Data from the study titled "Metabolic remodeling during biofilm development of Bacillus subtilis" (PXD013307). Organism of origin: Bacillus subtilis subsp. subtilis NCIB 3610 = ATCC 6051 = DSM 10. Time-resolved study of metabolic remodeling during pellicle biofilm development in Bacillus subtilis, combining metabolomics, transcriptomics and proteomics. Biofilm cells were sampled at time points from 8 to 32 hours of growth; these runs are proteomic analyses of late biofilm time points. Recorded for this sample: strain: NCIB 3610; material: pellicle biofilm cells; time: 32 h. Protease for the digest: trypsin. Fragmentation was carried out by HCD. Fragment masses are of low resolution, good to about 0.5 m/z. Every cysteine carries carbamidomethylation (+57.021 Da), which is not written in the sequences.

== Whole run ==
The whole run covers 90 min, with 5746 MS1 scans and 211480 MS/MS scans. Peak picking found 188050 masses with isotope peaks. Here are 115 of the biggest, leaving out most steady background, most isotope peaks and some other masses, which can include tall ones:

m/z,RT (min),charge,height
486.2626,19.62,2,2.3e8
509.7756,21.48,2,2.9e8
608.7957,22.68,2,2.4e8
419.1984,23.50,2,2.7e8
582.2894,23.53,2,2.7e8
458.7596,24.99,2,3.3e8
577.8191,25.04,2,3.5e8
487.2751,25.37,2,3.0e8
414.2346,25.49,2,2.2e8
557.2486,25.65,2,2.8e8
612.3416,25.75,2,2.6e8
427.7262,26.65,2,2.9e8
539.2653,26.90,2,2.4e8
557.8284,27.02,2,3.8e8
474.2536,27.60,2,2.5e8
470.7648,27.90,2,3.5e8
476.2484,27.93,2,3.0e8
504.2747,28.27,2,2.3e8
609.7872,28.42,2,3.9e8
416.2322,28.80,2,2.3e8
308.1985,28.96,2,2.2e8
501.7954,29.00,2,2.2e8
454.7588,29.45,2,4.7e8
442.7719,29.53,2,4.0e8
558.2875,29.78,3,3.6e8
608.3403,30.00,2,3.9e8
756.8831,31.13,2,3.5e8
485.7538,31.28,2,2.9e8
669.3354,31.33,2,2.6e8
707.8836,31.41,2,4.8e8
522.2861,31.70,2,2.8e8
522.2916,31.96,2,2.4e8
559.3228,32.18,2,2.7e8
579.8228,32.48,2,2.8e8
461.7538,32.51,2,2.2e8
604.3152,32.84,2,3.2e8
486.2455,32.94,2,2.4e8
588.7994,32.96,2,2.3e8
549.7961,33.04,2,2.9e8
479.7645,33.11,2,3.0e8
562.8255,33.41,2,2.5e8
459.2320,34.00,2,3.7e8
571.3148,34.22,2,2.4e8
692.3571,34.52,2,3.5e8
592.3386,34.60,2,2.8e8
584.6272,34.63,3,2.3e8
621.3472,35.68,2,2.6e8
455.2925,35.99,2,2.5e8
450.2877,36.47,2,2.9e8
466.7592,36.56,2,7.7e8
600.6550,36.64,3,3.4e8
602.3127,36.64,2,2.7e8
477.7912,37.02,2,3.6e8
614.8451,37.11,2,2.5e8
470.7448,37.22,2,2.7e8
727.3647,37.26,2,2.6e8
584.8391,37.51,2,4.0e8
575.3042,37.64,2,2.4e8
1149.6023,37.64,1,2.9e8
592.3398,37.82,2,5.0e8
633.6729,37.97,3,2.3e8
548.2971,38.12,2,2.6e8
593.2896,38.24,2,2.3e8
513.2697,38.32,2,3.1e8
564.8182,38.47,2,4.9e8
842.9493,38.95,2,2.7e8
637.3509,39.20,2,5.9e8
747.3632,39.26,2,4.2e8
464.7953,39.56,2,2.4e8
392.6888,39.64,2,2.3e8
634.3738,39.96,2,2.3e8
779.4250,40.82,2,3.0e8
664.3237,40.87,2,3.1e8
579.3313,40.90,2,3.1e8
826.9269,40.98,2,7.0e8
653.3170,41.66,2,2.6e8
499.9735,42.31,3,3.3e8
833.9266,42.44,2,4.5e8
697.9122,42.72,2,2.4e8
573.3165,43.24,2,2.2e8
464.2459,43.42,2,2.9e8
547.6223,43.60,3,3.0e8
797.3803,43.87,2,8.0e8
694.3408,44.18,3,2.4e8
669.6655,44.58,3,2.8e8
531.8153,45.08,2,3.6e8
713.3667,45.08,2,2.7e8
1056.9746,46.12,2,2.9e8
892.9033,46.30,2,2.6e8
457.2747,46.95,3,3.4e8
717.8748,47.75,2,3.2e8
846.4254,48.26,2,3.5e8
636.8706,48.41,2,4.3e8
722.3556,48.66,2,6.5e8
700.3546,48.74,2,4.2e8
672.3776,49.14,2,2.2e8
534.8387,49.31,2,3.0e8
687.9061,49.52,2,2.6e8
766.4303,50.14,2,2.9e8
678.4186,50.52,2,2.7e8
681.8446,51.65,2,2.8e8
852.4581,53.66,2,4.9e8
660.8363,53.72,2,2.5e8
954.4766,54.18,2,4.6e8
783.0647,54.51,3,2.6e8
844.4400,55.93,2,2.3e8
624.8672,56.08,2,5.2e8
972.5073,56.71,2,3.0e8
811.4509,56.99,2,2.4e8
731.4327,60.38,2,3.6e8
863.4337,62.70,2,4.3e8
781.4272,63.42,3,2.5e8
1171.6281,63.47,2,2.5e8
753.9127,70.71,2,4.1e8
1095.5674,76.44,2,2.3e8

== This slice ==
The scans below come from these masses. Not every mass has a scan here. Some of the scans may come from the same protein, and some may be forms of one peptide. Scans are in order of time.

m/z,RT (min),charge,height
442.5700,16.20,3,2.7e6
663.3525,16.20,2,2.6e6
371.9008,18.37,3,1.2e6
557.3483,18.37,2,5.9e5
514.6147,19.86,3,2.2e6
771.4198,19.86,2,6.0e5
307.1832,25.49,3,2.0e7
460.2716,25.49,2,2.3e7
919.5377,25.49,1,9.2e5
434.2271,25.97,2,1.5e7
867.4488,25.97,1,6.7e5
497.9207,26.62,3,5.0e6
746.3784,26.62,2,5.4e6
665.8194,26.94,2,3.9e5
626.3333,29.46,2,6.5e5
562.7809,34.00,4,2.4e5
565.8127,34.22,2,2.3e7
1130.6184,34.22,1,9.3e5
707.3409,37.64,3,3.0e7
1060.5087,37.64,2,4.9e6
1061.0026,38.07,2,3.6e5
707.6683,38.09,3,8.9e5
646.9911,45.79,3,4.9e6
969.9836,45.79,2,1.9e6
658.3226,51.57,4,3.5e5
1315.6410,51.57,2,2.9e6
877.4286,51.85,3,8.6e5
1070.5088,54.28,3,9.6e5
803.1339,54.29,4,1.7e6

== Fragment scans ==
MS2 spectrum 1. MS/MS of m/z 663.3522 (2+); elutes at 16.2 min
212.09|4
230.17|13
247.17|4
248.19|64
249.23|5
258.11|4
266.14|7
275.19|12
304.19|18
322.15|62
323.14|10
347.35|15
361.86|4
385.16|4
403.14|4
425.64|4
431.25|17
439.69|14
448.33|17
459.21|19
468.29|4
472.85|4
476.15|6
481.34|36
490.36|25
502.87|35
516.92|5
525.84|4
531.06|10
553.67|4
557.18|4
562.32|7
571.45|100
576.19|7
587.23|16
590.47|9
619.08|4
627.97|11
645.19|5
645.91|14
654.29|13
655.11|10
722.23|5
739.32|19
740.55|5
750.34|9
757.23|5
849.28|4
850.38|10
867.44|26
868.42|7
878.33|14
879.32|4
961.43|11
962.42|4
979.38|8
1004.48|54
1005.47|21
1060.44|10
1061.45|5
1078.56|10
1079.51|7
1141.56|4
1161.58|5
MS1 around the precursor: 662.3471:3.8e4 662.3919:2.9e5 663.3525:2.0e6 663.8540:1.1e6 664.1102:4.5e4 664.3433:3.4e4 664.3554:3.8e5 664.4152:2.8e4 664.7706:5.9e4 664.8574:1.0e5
Assignment: ALHHQYQTVTK - almost certain, 99%
From: Putative teichuronic acid biosynthesis glycosyltransferase TuaC (tuaC, O32272)
Assignments: y2 at 248.19, y3 at 347.35, y4 at 448.33, y5 at 576.19, y6 at 739.32, y7 at 867.44, y8 at 1004.48, y8++ at 502.87, y9 at 1141.56, y9++ at 571.45, y10++ at 627.97, b3 at 322.15, b4 at 459.21, b5 at 587.23, b6 at 750.34, b7 at 878.33, b7++ at 439.69, b8 at 979.38, b8++ at 490.36, b9 at 1078.56, b10++ at 590.47, y2-H2O at 230.17, b3-H2O at 304.19, b8-H2O at 961.43, b8-H2O++ at 481.34, b9-H2O at 1060.44, b10-H2O at 1161.58, a4 or y4-NH3 at 431.25, y7-NH3 or a7 at 850.38, precursor-H2O++ at 654.29, y7 M+1 at 868.42, b7 M+1 at 879.32, y8 M+1 at 1005.47, b9 M+1 at 1079.51

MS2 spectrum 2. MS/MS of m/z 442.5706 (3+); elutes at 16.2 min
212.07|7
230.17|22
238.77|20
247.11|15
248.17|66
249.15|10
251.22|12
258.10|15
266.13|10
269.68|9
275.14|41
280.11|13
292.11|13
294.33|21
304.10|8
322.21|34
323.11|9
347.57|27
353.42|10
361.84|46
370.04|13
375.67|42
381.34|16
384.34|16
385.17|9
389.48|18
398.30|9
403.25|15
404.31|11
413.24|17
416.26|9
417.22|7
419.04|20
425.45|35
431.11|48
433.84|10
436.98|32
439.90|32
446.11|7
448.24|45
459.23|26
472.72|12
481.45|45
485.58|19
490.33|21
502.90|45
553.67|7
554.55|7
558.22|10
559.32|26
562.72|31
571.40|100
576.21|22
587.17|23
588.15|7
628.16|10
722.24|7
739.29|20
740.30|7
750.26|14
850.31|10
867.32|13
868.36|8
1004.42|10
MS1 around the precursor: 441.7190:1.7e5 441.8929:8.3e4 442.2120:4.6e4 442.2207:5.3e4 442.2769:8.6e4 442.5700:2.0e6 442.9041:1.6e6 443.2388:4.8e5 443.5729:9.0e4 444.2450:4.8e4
The same neutral mass as scan 1, at another charge and at about the same time. Recurring here: scan 1's y4, y5, y6, y7, y8, y8++, y9++ and y10++.
Assignment: ALHHQYQTVTK - almost certain, 99%
From: Putative teichuronic acid biosynthesis glycosyltransferase TuaC (tuaC, O32272)
Assignments: y2 at 248.17, y4 at 448.24, y5 at 576.21, y6 at 739.29, y6++ at 370.04, y7 at 867.32, y8 at 1004.42, y8++ at 502.90, y9++ at 571.40, y9+++ at 381.34, y10++ at 628.16, y10+++ at 419.04, b3 at 322.21, b4 at 459.23, b5 at 587.17, b5++ at 294.33, b6 at 750.26, b6++ at 375.67, b7++ at 439.90, b8++ at 490.33, b3-H2O at 304.10, b8-H2O++ at 481.45, b4++ or y2-H2O at 230.17, b5 M+1 at 588.15, y6 M+1 at 740.30, y7 M+1 at 868.36

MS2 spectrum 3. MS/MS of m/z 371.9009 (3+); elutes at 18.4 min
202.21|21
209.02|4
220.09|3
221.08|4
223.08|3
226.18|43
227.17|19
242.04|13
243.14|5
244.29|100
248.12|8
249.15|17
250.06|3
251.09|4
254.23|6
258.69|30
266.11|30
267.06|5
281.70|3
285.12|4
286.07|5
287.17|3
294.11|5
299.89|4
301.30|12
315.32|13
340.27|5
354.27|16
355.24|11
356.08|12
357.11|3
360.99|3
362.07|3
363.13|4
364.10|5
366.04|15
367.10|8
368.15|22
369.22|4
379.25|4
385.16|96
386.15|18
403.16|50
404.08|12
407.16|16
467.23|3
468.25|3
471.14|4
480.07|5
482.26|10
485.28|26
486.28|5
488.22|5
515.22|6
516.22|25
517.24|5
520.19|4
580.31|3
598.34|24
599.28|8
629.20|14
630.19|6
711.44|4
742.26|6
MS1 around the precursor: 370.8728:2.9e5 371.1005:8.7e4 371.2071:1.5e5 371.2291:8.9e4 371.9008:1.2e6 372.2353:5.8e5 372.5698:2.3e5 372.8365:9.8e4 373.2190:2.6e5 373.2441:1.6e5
Assignment: HQHLLIKPK - almost certain, 99%
From: Putative teichuronic acid biosynthesis glycosyltransferase TuaC (tuaC, O32272)
Assignments: y2 at 244.29, y4 at 485.28, y5 at 598.34, y6 at 711.44, y6++ at 356.08, b2 at 266.11, b3 at 403.16, b3++ at 202.21, b4 at 516.22, b4++ at 258.69, b5 at 629.20, b5++ at 315.32, y2-H2O at 226.18, y3-H2O at 354.27, b3-H2O at 385.16, precursor-H2O+++ at 366.04, b3 M+1 at 404.08, y4 M+1 at 486.28, b4 M+1 at 517.24, y5 M+1 at 599.28, b5 M+1 at 630.19

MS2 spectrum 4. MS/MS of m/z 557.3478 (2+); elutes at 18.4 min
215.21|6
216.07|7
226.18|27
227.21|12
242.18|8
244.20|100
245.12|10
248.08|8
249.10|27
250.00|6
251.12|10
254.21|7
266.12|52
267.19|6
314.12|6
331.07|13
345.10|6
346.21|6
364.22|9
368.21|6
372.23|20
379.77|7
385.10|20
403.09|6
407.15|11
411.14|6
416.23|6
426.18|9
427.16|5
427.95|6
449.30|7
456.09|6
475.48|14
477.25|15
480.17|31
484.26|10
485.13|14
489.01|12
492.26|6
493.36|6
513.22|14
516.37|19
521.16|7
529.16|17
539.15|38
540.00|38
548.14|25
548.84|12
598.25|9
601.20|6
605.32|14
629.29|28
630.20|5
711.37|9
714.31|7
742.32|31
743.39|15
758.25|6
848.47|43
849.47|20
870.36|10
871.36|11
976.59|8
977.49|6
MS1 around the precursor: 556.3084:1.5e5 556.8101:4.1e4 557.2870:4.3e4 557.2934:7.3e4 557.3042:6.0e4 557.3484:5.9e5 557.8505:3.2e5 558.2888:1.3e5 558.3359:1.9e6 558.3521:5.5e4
The same neutral mass as scan 3, in a different charge state and at about the same time. Recurring here: scan 3's b2, b3, b4, b5, y2, y4, y5 and y6.
Assignment: HQHLLIKPK - almost certain, 99%
From: Putative teichuronic acid biosynthesis glycosyltransferase TuaC (tuaC, O32272)
Assignments: y2 at 244.20, y3 at 372.23, y4 at 485.13, y5 at 598.25, y6 at 711.37, y7 at 848.47, y8 at 976.59, y8++ at 489.01, b2 at 266.12, b3 at 403.09, b4 at 516.37, b5 at 629.29, b6 at 742.32, b7 at 870.36, y2-H2O at 226.18, b2-H2O at 248.08, b2-NH3 at 249.10, b3-H2O at 385.10, precursor-H2O++ at 548.14, b5 M+1 at 630.20, b6 M+1 at 743.39, y7 M+1 at 849.47, y8 M+1 at 977.49

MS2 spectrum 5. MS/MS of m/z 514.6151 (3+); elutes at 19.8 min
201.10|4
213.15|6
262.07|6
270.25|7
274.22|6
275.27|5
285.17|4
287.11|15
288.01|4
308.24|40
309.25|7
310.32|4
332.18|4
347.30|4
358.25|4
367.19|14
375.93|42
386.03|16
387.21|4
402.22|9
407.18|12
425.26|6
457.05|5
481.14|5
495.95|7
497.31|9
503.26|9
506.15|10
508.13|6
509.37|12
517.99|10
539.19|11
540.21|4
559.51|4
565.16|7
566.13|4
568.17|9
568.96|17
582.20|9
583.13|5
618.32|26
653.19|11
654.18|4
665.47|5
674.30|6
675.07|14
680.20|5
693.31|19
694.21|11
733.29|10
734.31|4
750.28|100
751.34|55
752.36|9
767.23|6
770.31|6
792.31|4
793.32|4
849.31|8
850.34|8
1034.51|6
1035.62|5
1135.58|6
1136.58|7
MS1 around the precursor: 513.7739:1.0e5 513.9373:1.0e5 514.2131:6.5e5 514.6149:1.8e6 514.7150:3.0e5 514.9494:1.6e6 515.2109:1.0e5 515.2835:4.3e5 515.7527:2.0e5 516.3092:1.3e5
Assignment: GHIVTGQVPNHQVR - almost certain, 99%
From: Putative teichuronic acid biosynthesis glycosyltransferase TuaC (tuaC, O32272)
Assignments: y2 at 274.22, y3 at 402.22, y4 at 539.19, y4++ at 270.25, y5 at 653.19, y6 at 750.28, y6++ at 375.93, y7 at 849.31, y7++ at 425.26, y9 at 1034.51, y9++ at 517.99, y10 at 1135.58, y10++ at 568.17, y11++ at 618.32, y12++ at 674.30, b3 at 308.24, b4 at 407.18, b5 at 508.13, b6 at 565.16, b7 at 693.31, b7++ at 347.30, b8 at 792.31, y6-NH3 at 733.29, y4 M+1 at 540.21, y5 M+1 at 654.18, b7 M+1 at 694.21, y6-NH3 M+1 at 734.31, y6 M+1 at 751.34, y9 M+1 at 1035.62

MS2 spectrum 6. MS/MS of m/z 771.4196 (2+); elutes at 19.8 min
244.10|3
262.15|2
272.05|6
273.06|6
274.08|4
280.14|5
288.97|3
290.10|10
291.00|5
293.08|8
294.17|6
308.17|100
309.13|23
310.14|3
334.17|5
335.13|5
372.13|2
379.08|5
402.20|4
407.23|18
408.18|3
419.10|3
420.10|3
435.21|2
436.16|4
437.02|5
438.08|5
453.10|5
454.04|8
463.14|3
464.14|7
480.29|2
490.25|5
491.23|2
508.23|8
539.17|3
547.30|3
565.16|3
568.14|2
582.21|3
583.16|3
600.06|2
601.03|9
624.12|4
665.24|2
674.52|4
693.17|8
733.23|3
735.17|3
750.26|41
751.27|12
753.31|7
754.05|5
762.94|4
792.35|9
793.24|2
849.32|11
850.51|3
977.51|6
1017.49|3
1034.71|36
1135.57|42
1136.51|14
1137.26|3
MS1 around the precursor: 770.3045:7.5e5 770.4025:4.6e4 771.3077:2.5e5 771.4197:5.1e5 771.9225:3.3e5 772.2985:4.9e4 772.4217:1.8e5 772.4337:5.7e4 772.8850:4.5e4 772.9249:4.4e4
The same neutral mass as scan 5, at another charge and at about the same time. Recurring here: scan 5's b5, b8, y3, y4, y6, y7, y9 and y10.
Assignment: GHIVTGQVPNHQVR - almost certain, 99%
From: Putative teichuronic acid biosynthesis glycosyltransferase TuaC (tuaC, O32272)
Assignments: y3 at 402.20, y4 at 539.17, y6 at 750.26, y7 at 849.32, y8 at 977.51, y9 at 1034.71, y10 at 1135.57, b3 at 308.17, b4 at 407.23, b5 at 508.23, b8 at 792.35, y9-NH3 at 1017.49, b3-H2O at 290.10, b5-H2O at 490.25, b6-H2O at 547.30, a3 at 280.14, a5 at 480.29, b4 M+1 at 408.18, y6 M+1 at 751.27, b8 M+1 at 793.24, y7 M+1 at 850.51, y10 M+1 at 1136.51

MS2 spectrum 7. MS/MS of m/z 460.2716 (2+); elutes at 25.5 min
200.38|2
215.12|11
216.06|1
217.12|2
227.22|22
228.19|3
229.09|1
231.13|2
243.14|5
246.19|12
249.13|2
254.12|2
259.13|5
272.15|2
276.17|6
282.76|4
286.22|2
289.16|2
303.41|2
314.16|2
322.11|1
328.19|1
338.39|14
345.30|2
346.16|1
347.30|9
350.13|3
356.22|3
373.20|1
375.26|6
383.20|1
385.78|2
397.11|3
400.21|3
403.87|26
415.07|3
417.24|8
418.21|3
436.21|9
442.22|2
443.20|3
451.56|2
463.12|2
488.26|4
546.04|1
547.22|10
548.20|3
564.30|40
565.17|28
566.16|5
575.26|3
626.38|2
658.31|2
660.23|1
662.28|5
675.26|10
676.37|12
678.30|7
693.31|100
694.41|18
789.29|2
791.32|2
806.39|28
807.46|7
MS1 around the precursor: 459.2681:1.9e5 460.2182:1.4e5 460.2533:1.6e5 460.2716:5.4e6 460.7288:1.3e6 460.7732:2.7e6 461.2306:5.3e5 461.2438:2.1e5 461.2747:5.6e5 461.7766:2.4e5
Assignment: LLEFNRK - almost certain, 99%
From: Oligopeptide transport ATP-binding protein OppF (oppF, P24137)
Assignments: y3 at 417.24, y4 at 564.30, y4++ at 282.76, y5 at 693.31, y5++ at 347.30, y6 at 806.39, y6++ at 403.87, b2 at 227.22, b3 at 356.22, y2-NH3 at 286.22, y3-NH3 at 400.21, y4-NH3 at 547.22, y5-H2O at 675.26, y5-NH3 at 676.37, y3 M+1 at 418.21, y4-NH3 M+1 at 548.20, y5 M+1 at 694.41, y6 M+1 at 807.46

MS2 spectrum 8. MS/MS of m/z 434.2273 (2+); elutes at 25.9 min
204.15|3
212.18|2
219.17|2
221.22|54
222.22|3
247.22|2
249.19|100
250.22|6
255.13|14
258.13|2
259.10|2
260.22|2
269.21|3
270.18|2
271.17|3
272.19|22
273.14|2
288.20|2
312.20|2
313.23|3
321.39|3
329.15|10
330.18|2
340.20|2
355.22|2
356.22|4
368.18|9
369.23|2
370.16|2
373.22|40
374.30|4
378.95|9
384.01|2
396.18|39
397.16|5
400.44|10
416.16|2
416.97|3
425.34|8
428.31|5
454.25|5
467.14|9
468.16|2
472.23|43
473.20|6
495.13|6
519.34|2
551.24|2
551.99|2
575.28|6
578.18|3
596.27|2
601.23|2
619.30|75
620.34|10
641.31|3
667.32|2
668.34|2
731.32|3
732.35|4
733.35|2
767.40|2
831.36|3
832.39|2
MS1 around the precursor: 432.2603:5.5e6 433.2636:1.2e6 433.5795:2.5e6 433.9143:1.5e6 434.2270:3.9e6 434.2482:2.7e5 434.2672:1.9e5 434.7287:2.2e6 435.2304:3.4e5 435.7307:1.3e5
Assignment: (pyro)-QHFVTPR - almost certain, 99%
From: Oligopeptide transport ATP-binding protein OppF (oppF, P24137)
Assignments: y2 at 272.19, y3 at 373.22, y4 at 472.23, y5 at 619.30, b2 at 249.19, b3 at 396.18, b4 at 495.13, b5 at 596.27, y2-NH3 at 255.13, y3-H2O at 355.22, y3-NH3 at 356.22, y4-H2O at 454.25, b5-H2O at 578.18, a2 at 221.22, a3 at 368.18, y6++ or b3-NH3 at 378.95, y3 M+1 at 374.30, b3 M+1 at 397.16, y4 M+1 at 473.20, y5 M+1 at 620.34

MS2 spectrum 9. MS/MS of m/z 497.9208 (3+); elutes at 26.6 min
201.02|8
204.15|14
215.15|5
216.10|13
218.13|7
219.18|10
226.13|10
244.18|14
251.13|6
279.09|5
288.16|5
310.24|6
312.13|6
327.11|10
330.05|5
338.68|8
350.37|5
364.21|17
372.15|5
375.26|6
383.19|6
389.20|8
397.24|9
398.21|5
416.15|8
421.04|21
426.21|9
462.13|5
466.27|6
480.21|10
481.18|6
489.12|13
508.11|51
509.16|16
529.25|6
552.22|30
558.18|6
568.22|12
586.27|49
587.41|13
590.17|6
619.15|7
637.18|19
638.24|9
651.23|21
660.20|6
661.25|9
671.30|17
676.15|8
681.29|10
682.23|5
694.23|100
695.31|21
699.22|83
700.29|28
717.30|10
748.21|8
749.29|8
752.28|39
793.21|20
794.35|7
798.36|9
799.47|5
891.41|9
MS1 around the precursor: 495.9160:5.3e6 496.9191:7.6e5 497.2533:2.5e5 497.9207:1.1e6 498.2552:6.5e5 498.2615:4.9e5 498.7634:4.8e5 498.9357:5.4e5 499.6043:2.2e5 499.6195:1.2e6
Assignment: KGETLGIVGESGCGK - about even, 50%; or KGETLGLVGESGCGK - about even, 50%
The sequence fits with Ile and with Leu.
From: Oligopeptide transport ATP-binding protein OppF (oppF, P24137) (or a close relative)
Assignments for the leading candidate: y2 at 204.15, y3 at 364.21, y4 at 421.04, y5 at 508.11, y6 at 637.18, y7 at 694.23, y8 at 793.21, y8++ at 397.24, b4 at 416.15, b5 at 529.25, b6 at 586.27, b7 at 699.22, b7++ at 350.37, b8 at 798.36, y6-H2O at 619.15, y7-H2O++ at 338.68, b6-H2O at 568.22, b7-H2O at 681.29, y5 M+1 at 509.16, b6 M+1 at 587.41, y6 M+1 at 638.24, y7 M+1 at 695.31, b7 M+1 at 700.29, y8 M+1 at 794.35, b8 M+1 at 799.47

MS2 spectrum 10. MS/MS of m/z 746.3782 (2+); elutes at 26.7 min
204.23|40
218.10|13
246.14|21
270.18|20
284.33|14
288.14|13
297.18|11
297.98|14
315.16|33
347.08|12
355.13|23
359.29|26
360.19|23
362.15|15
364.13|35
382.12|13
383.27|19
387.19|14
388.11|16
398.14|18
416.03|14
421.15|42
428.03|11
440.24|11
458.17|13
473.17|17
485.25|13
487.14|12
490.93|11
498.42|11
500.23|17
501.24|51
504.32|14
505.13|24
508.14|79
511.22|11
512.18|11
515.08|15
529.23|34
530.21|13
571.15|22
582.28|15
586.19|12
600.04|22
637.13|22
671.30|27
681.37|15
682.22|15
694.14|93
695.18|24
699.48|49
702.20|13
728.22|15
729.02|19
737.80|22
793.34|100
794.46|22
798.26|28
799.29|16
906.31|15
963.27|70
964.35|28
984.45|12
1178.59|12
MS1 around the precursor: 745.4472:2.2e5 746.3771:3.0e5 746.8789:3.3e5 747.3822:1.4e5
Assignment: KGETLGIVGESGCGK - about even, 50%; or KGETLGLVGESGCGK - about even, 50%
The sequence fits with Ile and with Leu.
From: Oligopeptide transport ATP-binding protein OppF (oppF, P24137) (or a close relative)
Assignments for the leading candidate: y2 at 204.23, y3 at 364.13, y4 at 421.15, y5 at 508.14, y6 at 637.13, y7 at 694.14, y8 at 793.34, y9 at 906.31, y10 at 963.27, b3 at 315.16, b4 at 416.03, b5 at 529.23, b6 at 586.19, b7 at 699.48, b8 at 798.26, b10 at 984.45, y3-NH3 at 347.08, b3-H2O at 297.18, b3-NH3 at 297.98, b4-H2O at 398.14, b5-H2O at 511.22, b7-H2O at 681.37, a5 at 501.24, a4 or y8-H2O++ at 388.11, b5 M+1 at 530.21, y7 M+1 at 695.18, y8 M+1 at 794.46, b8 M+1 at 799.29, y10 M+1 at 964.35

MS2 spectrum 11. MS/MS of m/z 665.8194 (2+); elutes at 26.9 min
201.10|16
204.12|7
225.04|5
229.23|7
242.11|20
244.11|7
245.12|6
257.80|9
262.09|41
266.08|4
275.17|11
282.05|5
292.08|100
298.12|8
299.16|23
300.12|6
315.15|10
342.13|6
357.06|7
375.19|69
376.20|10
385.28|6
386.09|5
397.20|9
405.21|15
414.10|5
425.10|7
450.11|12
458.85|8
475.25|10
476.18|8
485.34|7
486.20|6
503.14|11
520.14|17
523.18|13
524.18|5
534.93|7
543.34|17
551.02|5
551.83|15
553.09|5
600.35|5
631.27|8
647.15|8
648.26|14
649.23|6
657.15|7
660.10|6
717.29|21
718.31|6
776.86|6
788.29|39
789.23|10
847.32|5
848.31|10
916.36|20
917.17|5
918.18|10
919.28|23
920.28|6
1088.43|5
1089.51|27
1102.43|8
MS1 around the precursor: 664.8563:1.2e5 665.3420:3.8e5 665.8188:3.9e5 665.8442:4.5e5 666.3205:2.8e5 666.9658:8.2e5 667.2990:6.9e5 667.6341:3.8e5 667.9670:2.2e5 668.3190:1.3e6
Assignment: EVWQAGHFNSR - almost certain, 99%
From: Uncharacterized protein YoxC (yoxC, P28670)
Assignments: y2 at 262.09, y4 at 523.18, y6 at 717.29, y7 at 788.29, y8 at 916.36, y8++ at 458.85, y9 at 1102.43, y9++ at 551.83, b4 at 543.34, y2-H2O at 244.11, b3-H2O at 397.20, a2 at 201.10, y4 M+1 at 524.18, y6 M+1 at 718.31, y7 M+1 at 789.23, y8 M+1 at 917.17

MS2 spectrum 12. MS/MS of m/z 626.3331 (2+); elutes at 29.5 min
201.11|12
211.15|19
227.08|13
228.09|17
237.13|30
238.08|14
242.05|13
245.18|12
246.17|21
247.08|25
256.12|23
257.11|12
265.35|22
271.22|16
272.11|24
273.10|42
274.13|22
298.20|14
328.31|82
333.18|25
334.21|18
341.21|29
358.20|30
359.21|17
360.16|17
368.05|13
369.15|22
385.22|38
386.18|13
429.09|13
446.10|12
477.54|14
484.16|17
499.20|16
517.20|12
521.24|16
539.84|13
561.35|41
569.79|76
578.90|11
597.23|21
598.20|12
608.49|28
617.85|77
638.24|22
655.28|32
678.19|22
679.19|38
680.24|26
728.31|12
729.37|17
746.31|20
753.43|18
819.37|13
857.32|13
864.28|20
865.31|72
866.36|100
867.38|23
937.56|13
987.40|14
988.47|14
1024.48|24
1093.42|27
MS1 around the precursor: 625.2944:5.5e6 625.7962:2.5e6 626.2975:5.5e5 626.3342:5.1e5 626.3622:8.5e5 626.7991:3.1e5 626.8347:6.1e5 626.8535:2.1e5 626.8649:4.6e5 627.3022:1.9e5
Assignment: YTLQQTAAEVK - more likely than not, 80%
From: Uncharacterized protein YoxC (yoxC, P28670), if the peptide is right
Assignments: y2 at 246.17, y4 at 446.10, y5 at 517.20, y7 at 746.31, y9 at 987.40, y2-H2O at 228.09, y3-NH3 at 358.20, y7-NH3 at 729.37, b2-H2O at 247.08, a2 at 237.13

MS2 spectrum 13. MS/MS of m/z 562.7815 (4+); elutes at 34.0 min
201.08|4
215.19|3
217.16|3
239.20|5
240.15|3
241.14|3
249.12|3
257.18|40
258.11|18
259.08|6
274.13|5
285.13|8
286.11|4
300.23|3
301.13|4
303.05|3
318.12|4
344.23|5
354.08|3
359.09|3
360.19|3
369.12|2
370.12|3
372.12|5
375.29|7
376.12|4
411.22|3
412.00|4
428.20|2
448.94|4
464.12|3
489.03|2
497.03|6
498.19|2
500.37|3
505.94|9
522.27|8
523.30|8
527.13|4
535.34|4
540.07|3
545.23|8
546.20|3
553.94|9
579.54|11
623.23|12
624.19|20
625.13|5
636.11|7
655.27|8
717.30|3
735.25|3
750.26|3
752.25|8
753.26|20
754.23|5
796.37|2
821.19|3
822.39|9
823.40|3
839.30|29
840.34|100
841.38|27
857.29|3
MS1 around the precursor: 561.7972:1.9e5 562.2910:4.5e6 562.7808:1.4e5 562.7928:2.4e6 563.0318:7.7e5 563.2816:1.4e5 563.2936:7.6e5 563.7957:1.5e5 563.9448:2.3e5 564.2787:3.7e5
Assignment: LYEATDGEVLFNGENVHGRK - highly likely, 90%
From: Oligopeptide transport ATP-binding protein OppF (oppF, P24137)
Assignments: y3 at 360.19, y7 at 839.30, y9++ at 505.94, y10++ at 579.54, y2-H2O at 285.13, y7-NH3 at 822.39, y7-NH3 M+1 at 823.40

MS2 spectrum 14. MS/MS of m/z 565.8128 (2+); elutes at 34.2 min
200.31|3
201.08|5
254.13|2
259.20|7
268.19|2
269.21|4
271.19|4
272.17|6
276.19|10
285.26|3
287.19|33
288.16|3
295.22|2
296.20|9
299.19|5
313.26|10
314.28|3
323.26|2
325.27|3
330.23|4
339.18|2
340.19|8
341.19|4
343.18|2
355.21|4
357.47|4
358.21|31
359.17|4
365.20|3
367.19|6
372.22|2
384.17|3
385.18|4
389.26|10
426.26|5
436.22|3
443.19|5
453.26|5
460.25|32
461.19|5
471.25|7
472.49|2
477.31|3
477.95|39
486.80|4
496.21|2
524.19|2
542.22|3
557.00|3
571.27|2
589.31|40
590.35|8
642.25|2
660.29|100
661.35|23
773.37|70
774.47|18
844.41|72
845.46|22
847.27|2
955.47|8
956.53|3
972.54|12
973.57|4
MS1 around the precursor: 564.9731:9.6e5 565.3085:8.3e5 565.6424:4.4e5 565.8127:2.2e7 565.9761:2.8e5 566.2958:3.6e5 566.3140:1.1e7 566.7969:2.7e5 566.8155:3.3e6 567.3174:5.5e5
Assignment: SAQALAEAITR - almost certain, 99%
From: Putative teichuronic acid biosynthesis glycosyltransferase TuaC (tuaC, O32272)
Assignments: y2 at 276.19, y3 at 389.26, y4 at 460.25, y5 at 589.31, y6 at 660.29, y7 at 773.37, y8 at 844.41, y9 at 972.54, y9++ at 486.80, b3 at 287.19, b4 at 358.21, b5 at 471.25, b6 at 542.22, b10 at 956.53, y3-NH3 at 372.22, y5-H2O at 571.27, y9-NH3 at 955.47, y9-H2O++ at 477.95, b3-H2O at 269.21, b4-H2O at 340.19, b5-H2O at 453.26, b6-H2O at 524.19, a4 at 330.23, b4 M+1 at 359.17, y4 M+1 at 461.19, y5 M+1 at 590.35, y6 M+1 at 661.35, y7 M+1 at 774.47, y8 M+1 at 845.46, y9 M+1 at 973.57

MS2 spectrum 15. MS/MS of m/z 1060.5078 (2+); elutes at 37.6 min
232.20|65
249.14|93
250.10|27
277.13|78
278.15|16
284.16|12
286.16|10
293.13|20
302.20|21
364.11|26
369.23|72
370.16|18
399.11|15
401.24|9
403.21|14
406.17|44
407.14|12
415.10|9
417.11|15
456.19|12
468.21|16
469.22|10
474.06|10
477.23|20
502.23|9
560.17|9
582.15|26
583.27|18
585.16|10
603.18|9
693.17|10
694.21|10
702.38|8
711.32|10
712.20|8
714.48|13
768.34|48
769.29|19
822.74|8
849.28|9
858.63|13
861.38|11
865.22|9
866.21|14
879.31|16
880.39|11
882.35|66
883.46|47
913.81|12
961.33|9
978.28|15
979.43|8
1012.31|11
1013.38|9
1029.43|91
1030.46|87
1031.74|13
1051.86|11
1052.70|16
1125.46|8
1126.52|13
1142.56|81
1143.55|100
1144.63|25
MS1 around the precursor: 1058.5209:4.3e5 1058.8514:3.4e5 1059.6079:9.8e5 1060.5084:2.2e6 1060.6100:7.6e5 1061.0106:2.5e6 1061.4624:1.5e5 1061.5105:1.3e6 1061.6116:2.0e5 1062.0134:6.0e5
Assignment: LYEATDGEVLFNGENVHGR - almost certain, 99%
From: Oligopeptide transport ATP-binding protein OppF (oppF, P24137)
Assignments: y2 at 232.20, y3 at 369.23, y4 at 468.21, y5 at 582.15, y6 at 711.32, y7 at 768.34, y8 at 882.35, y9 at 1029.43, y10 at 1142.56, y13++ at 714.48, b2 at 277.13, b3 at 406.17, b4 at 477.23, b8 at 879.31, b5-H2O at 560.17, b8-H2O at 861.38, a2 at 249.14, y3 M+1 at 370.16, b3 M+1 at 407.14, y7 M+1 at 769.29, b8 M+1 at 880.39, y8 M+1 at 883.46

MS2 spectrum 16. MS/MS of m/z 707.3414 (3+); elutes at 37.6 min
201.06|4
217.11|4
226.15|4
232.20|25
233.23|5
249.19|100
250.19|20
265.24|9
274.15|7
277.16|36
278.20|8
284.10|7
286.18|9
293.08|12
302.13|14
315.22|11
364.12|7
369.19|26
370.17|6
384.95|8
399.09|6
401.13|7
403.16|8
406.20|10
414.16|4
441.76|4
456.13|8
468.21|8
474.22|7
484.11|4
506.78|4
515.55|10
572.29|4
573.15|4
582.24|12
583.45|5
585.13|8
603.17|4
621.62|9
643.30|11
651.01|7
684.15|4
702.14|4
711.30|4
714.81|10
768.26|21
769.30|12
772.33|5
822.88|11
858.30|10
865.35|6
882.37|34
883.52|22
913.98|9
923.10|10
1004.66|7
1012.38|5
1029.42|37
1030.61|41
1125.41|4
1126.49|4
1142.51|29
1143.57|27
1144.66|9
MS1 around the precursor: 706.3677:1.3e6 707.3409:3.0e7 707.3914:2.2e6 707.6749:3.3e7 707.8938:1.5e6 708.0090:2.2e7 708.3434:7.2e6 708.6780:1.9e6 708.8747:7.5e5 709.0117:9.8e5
The same neutral mass as scan 15, in a different charge state and at about the same time. The peaks in common include that scan's y4, y5, y6, y7, y8, y9, y10 and y13++.
Assignment: LYEATDGEVLFNGENVHGR - almost certain, 99%
From: Oligopeptide transport ATP-binding protein OppF (oppF, P24137)
Assignments: y2 at 232.20, y3 at 369.19, y4 at 468.21, y5 at 582.24, y6 at 711.30, y7 at 768.26, y8 at 882.37, y8++ at 441.76, y9 at 1029.42, y10 at 1142.51, y11++ at 621.62, y13++ at 714.81, y15++ at 822.88, y16++ at 858.30, b2 at 277.16, b3 at 406.20, y8-NH3 at 865.35, y9-NH3 at 1012.38, a2 at 249.19, y3 M+1 at 370.17, y7 M+1 at 769.30, y8 M+1 at 883.52

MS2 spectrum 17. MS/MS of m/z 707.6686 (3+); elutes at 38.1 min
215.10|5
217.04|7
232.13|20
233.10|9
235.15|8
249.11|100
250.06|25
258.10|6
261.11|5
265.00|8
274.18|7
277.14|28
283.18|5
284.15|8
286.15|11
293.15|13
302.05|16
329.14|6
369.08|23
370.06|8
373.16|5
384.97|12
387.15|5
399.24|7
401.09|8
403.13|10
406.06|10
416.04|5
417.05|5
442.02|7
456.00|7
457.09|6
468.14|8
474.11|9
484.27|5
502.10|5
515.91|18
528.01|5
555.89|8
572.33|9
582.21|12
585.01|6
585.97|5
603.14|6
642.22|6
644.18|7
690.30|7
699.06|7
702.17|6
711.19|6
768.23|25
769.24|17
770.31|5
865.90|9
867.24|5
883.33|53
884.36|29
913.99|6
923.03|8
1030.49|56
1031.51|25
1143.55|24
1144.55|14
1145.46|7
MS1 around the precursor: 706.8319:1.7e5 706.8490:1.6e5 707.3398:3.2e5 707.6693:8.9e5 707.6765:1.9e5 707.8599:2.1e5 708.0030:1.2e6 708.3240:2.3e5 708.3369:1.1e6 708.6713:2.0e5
Relative to scan 16, this peptide measures about 0.98 Da heavier. Shared peaks include that scan's b2, b3, y2, y3, y4, y5, y6 and y7.
Assignment: LYEATDGEVLFN(deam)GENVHGR - highly likely, 95%
From: Oligopeptide transport ATP-binding protein OppF (oppF, P24137)
Assignments: y2 at 232.13, y3 at 369.08, y4 at 468.14, y5 at 582.21, y6 at 711.19, y7 at 768.23, y8 at 883.33, y9 at 1030.49, y9++ at 515.91, y10 at 1143.55, y10++ at 572.33, y17++ at 923.03, b2 at 277.14, b3 at 406.06, y2-NH3 at 215.10, a2 at 249.11, y8 M+1 at 884.36, y9 M+1 at 1031.51, y10 M+1 at 1144.55

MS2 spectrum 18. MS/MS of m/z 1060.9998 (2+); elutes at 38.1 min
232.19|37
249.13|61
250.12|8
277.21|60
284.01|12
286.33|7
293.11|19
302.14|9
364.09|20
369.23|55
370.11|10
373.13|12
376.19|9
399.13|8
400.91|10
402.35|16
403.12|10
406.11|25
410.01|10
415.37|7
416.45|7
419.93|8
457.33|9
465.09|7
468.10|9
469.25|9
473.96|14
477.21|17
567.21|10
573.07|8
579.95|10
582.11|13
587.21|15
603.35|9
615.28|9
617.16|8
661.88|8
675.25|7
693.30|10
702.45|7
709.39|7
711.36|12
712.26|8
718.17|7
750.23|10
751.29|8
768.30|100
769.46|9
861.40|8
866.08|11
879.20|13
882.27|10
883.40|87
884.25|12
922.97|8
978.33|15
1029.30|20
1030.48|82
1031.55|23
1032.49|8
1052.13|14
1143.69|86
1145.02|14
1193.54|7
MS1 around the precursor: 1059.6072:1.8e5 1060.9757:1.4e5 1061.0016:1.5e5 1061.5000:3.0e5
The same neutral mass as scan 17, in a different charge state and at about the same time. Shared peaks include scan 17's y4, y5, y6, y7, y8, y9, y10 and y17++.
Assignment: LYEATDGEVLFN(deam)GENVHGR - highly likely, 90%
From: Oligopeptide transport ATP-binding protein OppF (oppF, P24137)
Assignments: y2 at 232.19, y3 at 369.23, y4 at 468.10, y5 at 582.11, y6 at 711.36, y7 at 768.30, y8 at 883.40, y9 at 1030.48, y10 at 1143.69, y17++ at 922.97, b2 at 277.21, b3 at 406.11, b4 at 477.21, b6 at 693.30, b7 at 750.23, b8 at 879.20, b9 at 978.33, b6-H2O at 675.25, b8-H2O at 861.40, a2 at 249.13, precursor-H2O++ at 1052.13, y3 M+1 at 370.11, y7 M+1 at 769.46, y8 M+1 at 884.25, y9 M+1 at 1031.55

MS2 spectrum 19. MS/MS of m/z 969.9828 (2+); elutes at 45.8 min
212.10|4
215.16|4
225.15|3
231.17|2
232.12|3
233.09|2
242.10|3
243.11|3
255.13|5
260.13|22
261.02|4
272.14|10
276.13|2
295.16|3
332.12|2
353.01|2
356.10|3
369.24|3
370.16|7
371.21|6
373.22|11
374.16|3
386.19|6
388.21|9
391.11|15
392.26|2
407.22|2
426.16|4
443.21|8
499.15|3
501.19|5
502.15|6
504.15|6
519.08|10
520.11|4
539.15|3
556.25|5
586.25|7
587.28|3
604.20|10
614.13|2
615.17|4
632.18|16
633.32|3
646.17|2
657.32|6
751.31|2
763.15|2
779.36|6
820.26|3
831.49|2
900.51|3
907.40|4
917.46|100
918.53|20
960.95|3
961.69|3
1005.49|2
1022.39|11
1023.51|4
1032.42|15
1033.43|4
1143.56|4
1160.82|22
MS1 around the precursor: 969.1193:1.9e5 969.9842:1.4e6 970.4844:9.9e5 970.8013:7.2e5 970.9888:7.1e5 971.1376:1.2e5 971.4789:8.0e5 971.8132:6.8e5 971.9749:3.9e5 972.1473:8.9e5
Assignment: KMQMIFQDPYASLNPR - almost certain, 99%
From: Oligopeptide transport ATP-binding protein OppF (oppF, P24137)
Assignments: y2 at 272.14, y3 at 386.19, y4 at 499.15, y5 at 586.25, y6 at 657.32, y7 at 820.26, y8 at 917.46, y9 at 1032.42, b2 at 260.13, b3 at 388.21, b4 at 519.08, b5 at 632.18, b6 at 779.36, b7 at 907.40, b8 at 1022.39, y2-NH3 at 255.13, y3-NH3 at 369.24, y8-NH3 at 900.51, y10-NH3 at 1143.56, b2-H2O at 242.10, b2-NH3 at 243.11, b3-H2O at 370.16, b4-H2O at 501.19, b4-NH3 at 502.15, b5-NH3 at 615.17, b8-NH3 at 1005.49, a2 at 232.12, a5 at 604.20, a6 at 751.31, precursor-H2O++ at 960.95, b4 M+1 at 520.11, y5 M+1 at 587.28, b5 M+1 at 633.32, y8 M+1 at 918.53, b8 M+1 at 1023.51, y9 M+1 at 1033.43

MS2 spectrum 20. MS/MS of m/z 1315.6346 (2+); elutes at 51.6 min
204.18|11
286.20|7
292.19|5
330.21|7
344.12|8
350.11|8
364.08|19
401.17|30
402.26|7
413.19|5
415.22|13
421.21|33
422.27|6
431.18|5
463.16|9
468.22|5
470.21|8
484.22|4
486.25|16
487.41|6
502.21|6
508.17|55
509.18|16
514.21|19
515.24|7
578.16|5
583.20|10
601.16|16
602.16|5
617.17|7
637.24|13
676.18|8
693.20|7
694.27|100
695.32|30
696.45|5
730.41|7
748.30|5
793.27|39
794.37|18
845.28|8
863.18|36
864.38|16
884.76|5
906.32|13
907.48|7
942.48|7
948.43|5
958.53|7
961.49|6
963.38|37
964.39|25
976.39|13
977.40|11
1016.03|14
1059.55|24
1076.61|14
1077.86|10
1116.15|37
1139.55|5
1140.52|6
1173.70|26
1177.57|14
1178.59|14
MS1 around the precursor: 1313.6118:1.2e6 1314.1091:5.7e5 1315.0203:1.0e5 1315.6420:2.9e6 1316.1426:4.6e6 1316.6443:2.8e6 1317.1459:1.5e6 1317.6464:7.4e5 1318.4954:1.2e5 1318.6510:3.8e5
Assignment: AVDDLSFDIYKGETLGLVGESGCGK - almost certain, 99%
From: Oligopeptide transport ATP-binding protein OppF (oppF, P24137)
Assignments: y2 at 204.18, y3 at 364.08, y4 at 421.21, y5 at 508.17, y6 at 637.24, y7 at 694.27, y8 at 793.27, y9 at 906.32, y10 at 963.38, y11 at 1076.61, y12 at 1177.57, b3 at 286.20, b4 at 401.17, b5 at 514.21, b6 at 601.16, b7 at 748.30, b9 at 976.39, b10 at 1139.55, y7-H2O at 676.18, b6-H2O at 583.20, b7-H2O at 730.41, b8-H2O at 845.28, b9-H2O at 958.53, a5 at 486.25, a9 at 948.43, b16++ or b8 at 863.18, b4 M+1 at 402.26, y4 M+1 at 422.27, y5 M+1 at 509.18, b5 M+1 at 515.24, b6 M+1 at 602.16, y7 M+1 at 695.32, y8 M+1 at 794.37, y9 M+1 at 907.48, y10 M+1 at 964.39

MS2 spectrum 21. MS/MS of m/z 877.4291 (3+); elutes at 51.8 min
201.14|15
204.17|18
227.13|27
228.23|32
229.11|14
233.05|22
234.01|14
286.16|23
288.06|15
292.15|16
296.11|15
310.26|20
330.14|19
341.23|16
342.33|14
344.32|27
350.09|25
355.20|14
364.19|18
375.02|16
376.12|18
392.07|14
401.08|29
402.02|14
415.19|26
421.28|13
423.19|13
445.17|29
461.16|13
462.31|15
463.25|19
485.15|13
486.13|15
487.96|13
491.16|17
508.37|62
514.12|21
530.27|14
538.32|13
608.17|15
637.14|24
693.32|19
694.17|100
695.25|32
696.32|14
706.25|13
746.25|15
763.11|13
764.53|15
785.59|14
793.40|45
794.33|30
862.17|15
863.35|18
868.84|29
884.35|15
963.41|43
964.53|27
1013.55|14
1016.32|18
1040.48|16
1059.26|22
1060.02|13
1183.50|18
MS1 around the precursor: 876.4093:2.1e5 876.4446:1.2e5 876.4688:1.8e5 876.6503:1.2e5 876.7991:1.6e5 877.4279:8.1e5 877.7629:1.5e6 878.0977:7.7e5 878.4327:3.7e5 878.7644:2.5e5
Same neutral mass as scan 20, in a different charge state and at about the same time. The peaks in common include scan 20's y2, y3, y4, y5, y6, y7, y8 and y10.
Assignment: AVDDLSFDIYKGETLGLVGESGCGK - almost certain, 99%
From: Oligopeptide transport ATP-binding protein OppF (oppF, P24137)
Assignments: y2 at 204.17, y3 at 364.19, y4 at 421.28, y5 at 508.37, y6 at 637.14, y7 at 694.17, y8 at 793.40, y10 at 963.41, y15++ at 746.25, y17++ at 884.35, y20++ at 1059.26, b3 at 286.16, b4 at 401.08, b5 at 514.12, b8 at 863.35, y5-NH3 at 491.16, y7 M+1 at 695.25, y10 M+1 at 964.53

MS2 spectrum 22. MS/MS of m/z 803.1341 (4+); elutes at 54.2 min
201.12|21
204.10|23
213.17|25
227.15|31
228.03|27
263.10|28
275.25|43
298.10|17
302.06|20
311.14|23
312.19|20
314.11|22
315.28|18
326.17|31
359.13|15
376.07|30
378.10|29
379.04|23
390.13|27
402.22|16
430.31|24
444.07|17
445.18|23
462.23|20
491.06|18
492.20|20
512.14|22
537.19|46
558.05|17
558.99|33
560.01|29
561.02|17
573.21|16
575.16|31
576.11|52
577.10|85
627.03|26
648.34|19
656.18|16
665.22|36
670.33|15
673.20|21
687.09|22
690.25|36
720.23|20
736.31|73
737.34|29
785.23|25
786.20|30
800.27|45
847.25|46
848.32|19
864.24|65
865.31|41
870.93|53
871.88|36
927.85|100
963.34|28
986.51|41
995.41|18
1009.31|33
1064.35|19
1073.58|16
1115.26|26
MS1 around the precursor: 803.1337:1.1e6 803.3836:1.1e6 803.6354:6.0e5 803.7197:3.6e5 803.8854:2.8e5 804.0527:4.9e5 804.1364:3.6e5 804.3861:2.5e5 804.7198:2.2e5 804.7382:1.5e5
Assignment: YEHEQIWKPEVADDLYETVQAQFDAGK - almost certain, 99%
From: Putative teichuronic acid biosynthesis glycosyltransferase TuaC (tuaC, O32272)
Assignments: y2 at 204.10, y3 at 275.25, y4 at 390.13, y5 at 537.19, y6 at 665.22, y7 at 736.31, y8 at 864.24, y9 at 963.34, y10 at 1064.35, b4 at 558.99, b5 at 687.09, b6 at 800.27, b7 at 986.51, b11++ at 720.23, b14++ at 870.93, b16++ at 1009.31, b16+++ at 673.20, b17++ at 1073.58, a3 at 402.22, b15++ or y24+++ at 927.85, y7 M+1 at 737.34, y8 M+1 at 865.31

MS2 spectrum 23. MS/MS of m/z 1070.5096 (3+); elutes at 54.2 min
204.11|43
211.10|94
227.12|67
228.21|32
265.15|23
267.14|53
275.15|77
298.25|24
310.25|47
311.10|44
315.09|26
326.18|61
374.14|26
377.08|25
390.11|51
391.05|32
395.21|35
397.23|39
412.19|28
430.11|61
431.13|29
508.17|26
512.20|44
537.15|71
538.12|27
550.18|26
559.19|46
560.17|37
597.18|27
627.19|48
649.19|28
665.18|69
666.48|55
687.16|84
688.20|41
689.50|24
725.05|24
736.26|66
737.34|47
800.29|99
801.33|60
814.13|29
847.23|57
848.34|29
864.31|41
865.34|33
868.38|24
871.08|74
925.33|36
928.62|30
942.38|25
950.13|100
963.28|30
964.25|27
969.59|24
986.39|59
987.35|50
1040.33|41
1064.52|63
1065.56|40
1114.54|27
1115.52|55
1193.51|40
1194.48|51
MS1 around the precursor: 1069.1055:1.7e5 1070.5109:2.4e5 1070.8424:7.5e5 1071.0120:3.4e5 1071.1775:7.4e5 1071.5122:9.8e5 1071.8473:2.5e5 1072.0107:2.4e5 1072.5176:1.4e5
The same neutral mass as scan 22, in a different charge state and at about the same time. Shared peaks include that scan's y3, y4, y5, y6, y7, y8, y9 and y10.
Assignment: YEHEQIWKPEVADDLYETVQAQFDAGK - almost certain, 99%
From: Putative teichuronic acid biosynthesis glycosyltransferase TuaC (tuaC, O32272)
Assignments: y2 at 204.11, y3 at 275.15, y4 at 390.11, y5 at 537.15, y6 at 665.18, y7 at 736.26, y8 at 864.31, y9 at 963.28, y10 at 1064.52, y11 at 1193.51, b3 at 430.11, b4 at 559.19, b5 at 687.16, b6 at 800.29, b7 at 986.39, b8 at 1114.54, b14++ at 871.08, b3-H2O at 412.19, y11++ or b9-H2O++ at 597.18, y5 M+1 at 538.12, b5 M+1 at 688.20, b6 M+1 at 801.33, y10 M+1 at 1065.56

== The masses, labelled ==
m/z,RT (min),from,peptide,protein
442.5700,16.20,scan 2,ALHHQYQTVTK,tuaC
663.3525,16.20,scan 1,ALHHQYQTVTK,tuaC
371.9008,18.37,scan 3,HQHLLIKPK,tuaC
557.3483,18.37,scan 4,HQHLLIKPK,tuaC
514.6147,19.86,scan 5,GHIVTGQVPNHQVR,tuaC
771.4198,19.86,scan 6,GHIVTGQVPNHQVR,tuaC
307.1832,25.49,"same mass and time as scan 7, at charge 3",LLEFNRK,oppF
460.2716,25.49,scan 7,LLEFNRK,oppF
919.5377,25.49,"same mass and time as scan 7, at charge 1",LLEFNRK,oppF
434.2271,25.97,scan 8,(pyro)-QHFVTPR,oppF
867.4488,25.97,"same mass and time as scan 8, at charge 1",(pyro)-QHFVTPR,oppF
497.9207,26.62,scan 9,KGETLGIVGESGCGK (I or L uncertain),oppF (or a close relative)
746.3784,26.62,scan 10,KGETLGIVGESGCGK (I or L uncertain),oppF (or a close relative)
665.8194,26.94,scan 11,EVWQAGHFNSR,yoxC
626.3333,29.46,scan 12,YTLQQTAAEVK (uncertain),"yoxC, if the peptide is right"
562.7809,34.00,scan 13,LYEATDGEVLFNGENVHGRK,oppF
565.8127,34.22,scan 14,SAQALAEAITR,tuaC
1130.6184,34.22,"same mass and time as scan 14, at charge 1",SAQALAEAITR,tuaC
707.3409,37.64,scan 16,LYEATDGEVLFNGENVHGR,oppF
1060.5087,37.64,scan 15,LYEATDGEVLFNGENVHGR,oppF
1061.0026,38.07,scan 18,LYEATDGEVLFN(deam)GENVHGR,oppF
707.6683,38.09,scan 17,LYEATDGEVLFN(deam)GENVHGR,oppF
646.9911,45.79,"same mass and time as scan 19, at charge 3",KMQMIFQDPYASLNPR,oppF
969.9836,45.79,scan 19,KMQMIFQDPYASLNPR,oppF
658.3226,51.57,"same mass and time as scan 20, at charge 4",AVDDLSFDIYKGETLGLVGESGCGK,oppF
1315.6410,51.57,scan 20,AVDDLSFDIYKGETLGLVGESGCGK,oppF
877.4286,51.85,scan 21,AVDDLSFDIYKGETLGLVGESGCGK,oppF
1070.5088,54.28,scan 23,YEHEQIWKPEVADDLYETVQAQFDAGK,tuaC
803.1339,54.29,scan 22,YEHEQIWKPEVADDLYETVQAQFDAGK,tuaC

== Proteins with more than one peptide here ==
- Scans 1, 2, 3, 4, 5, 6, 14, 22 and 23: 5 peptides of Putative teichuronic acid biosynthesis glycosyltransferase TuaC (tuaC, O32272). These scans cover residues 266-279, 326-372 and 376-386 of its 389 residues.
- Scans 7, 8, 9, 10, 13, 15, 16, 17, 18, 19, 20 and 21: 7 peptides of Oligopeptide transport ATP-binding protein OppF (oppF, P24137). These scans cover residues 13-19, 24-48, 58-77 and 82-103 of its 305 residues. 1 of the peptides could also come from a close relative.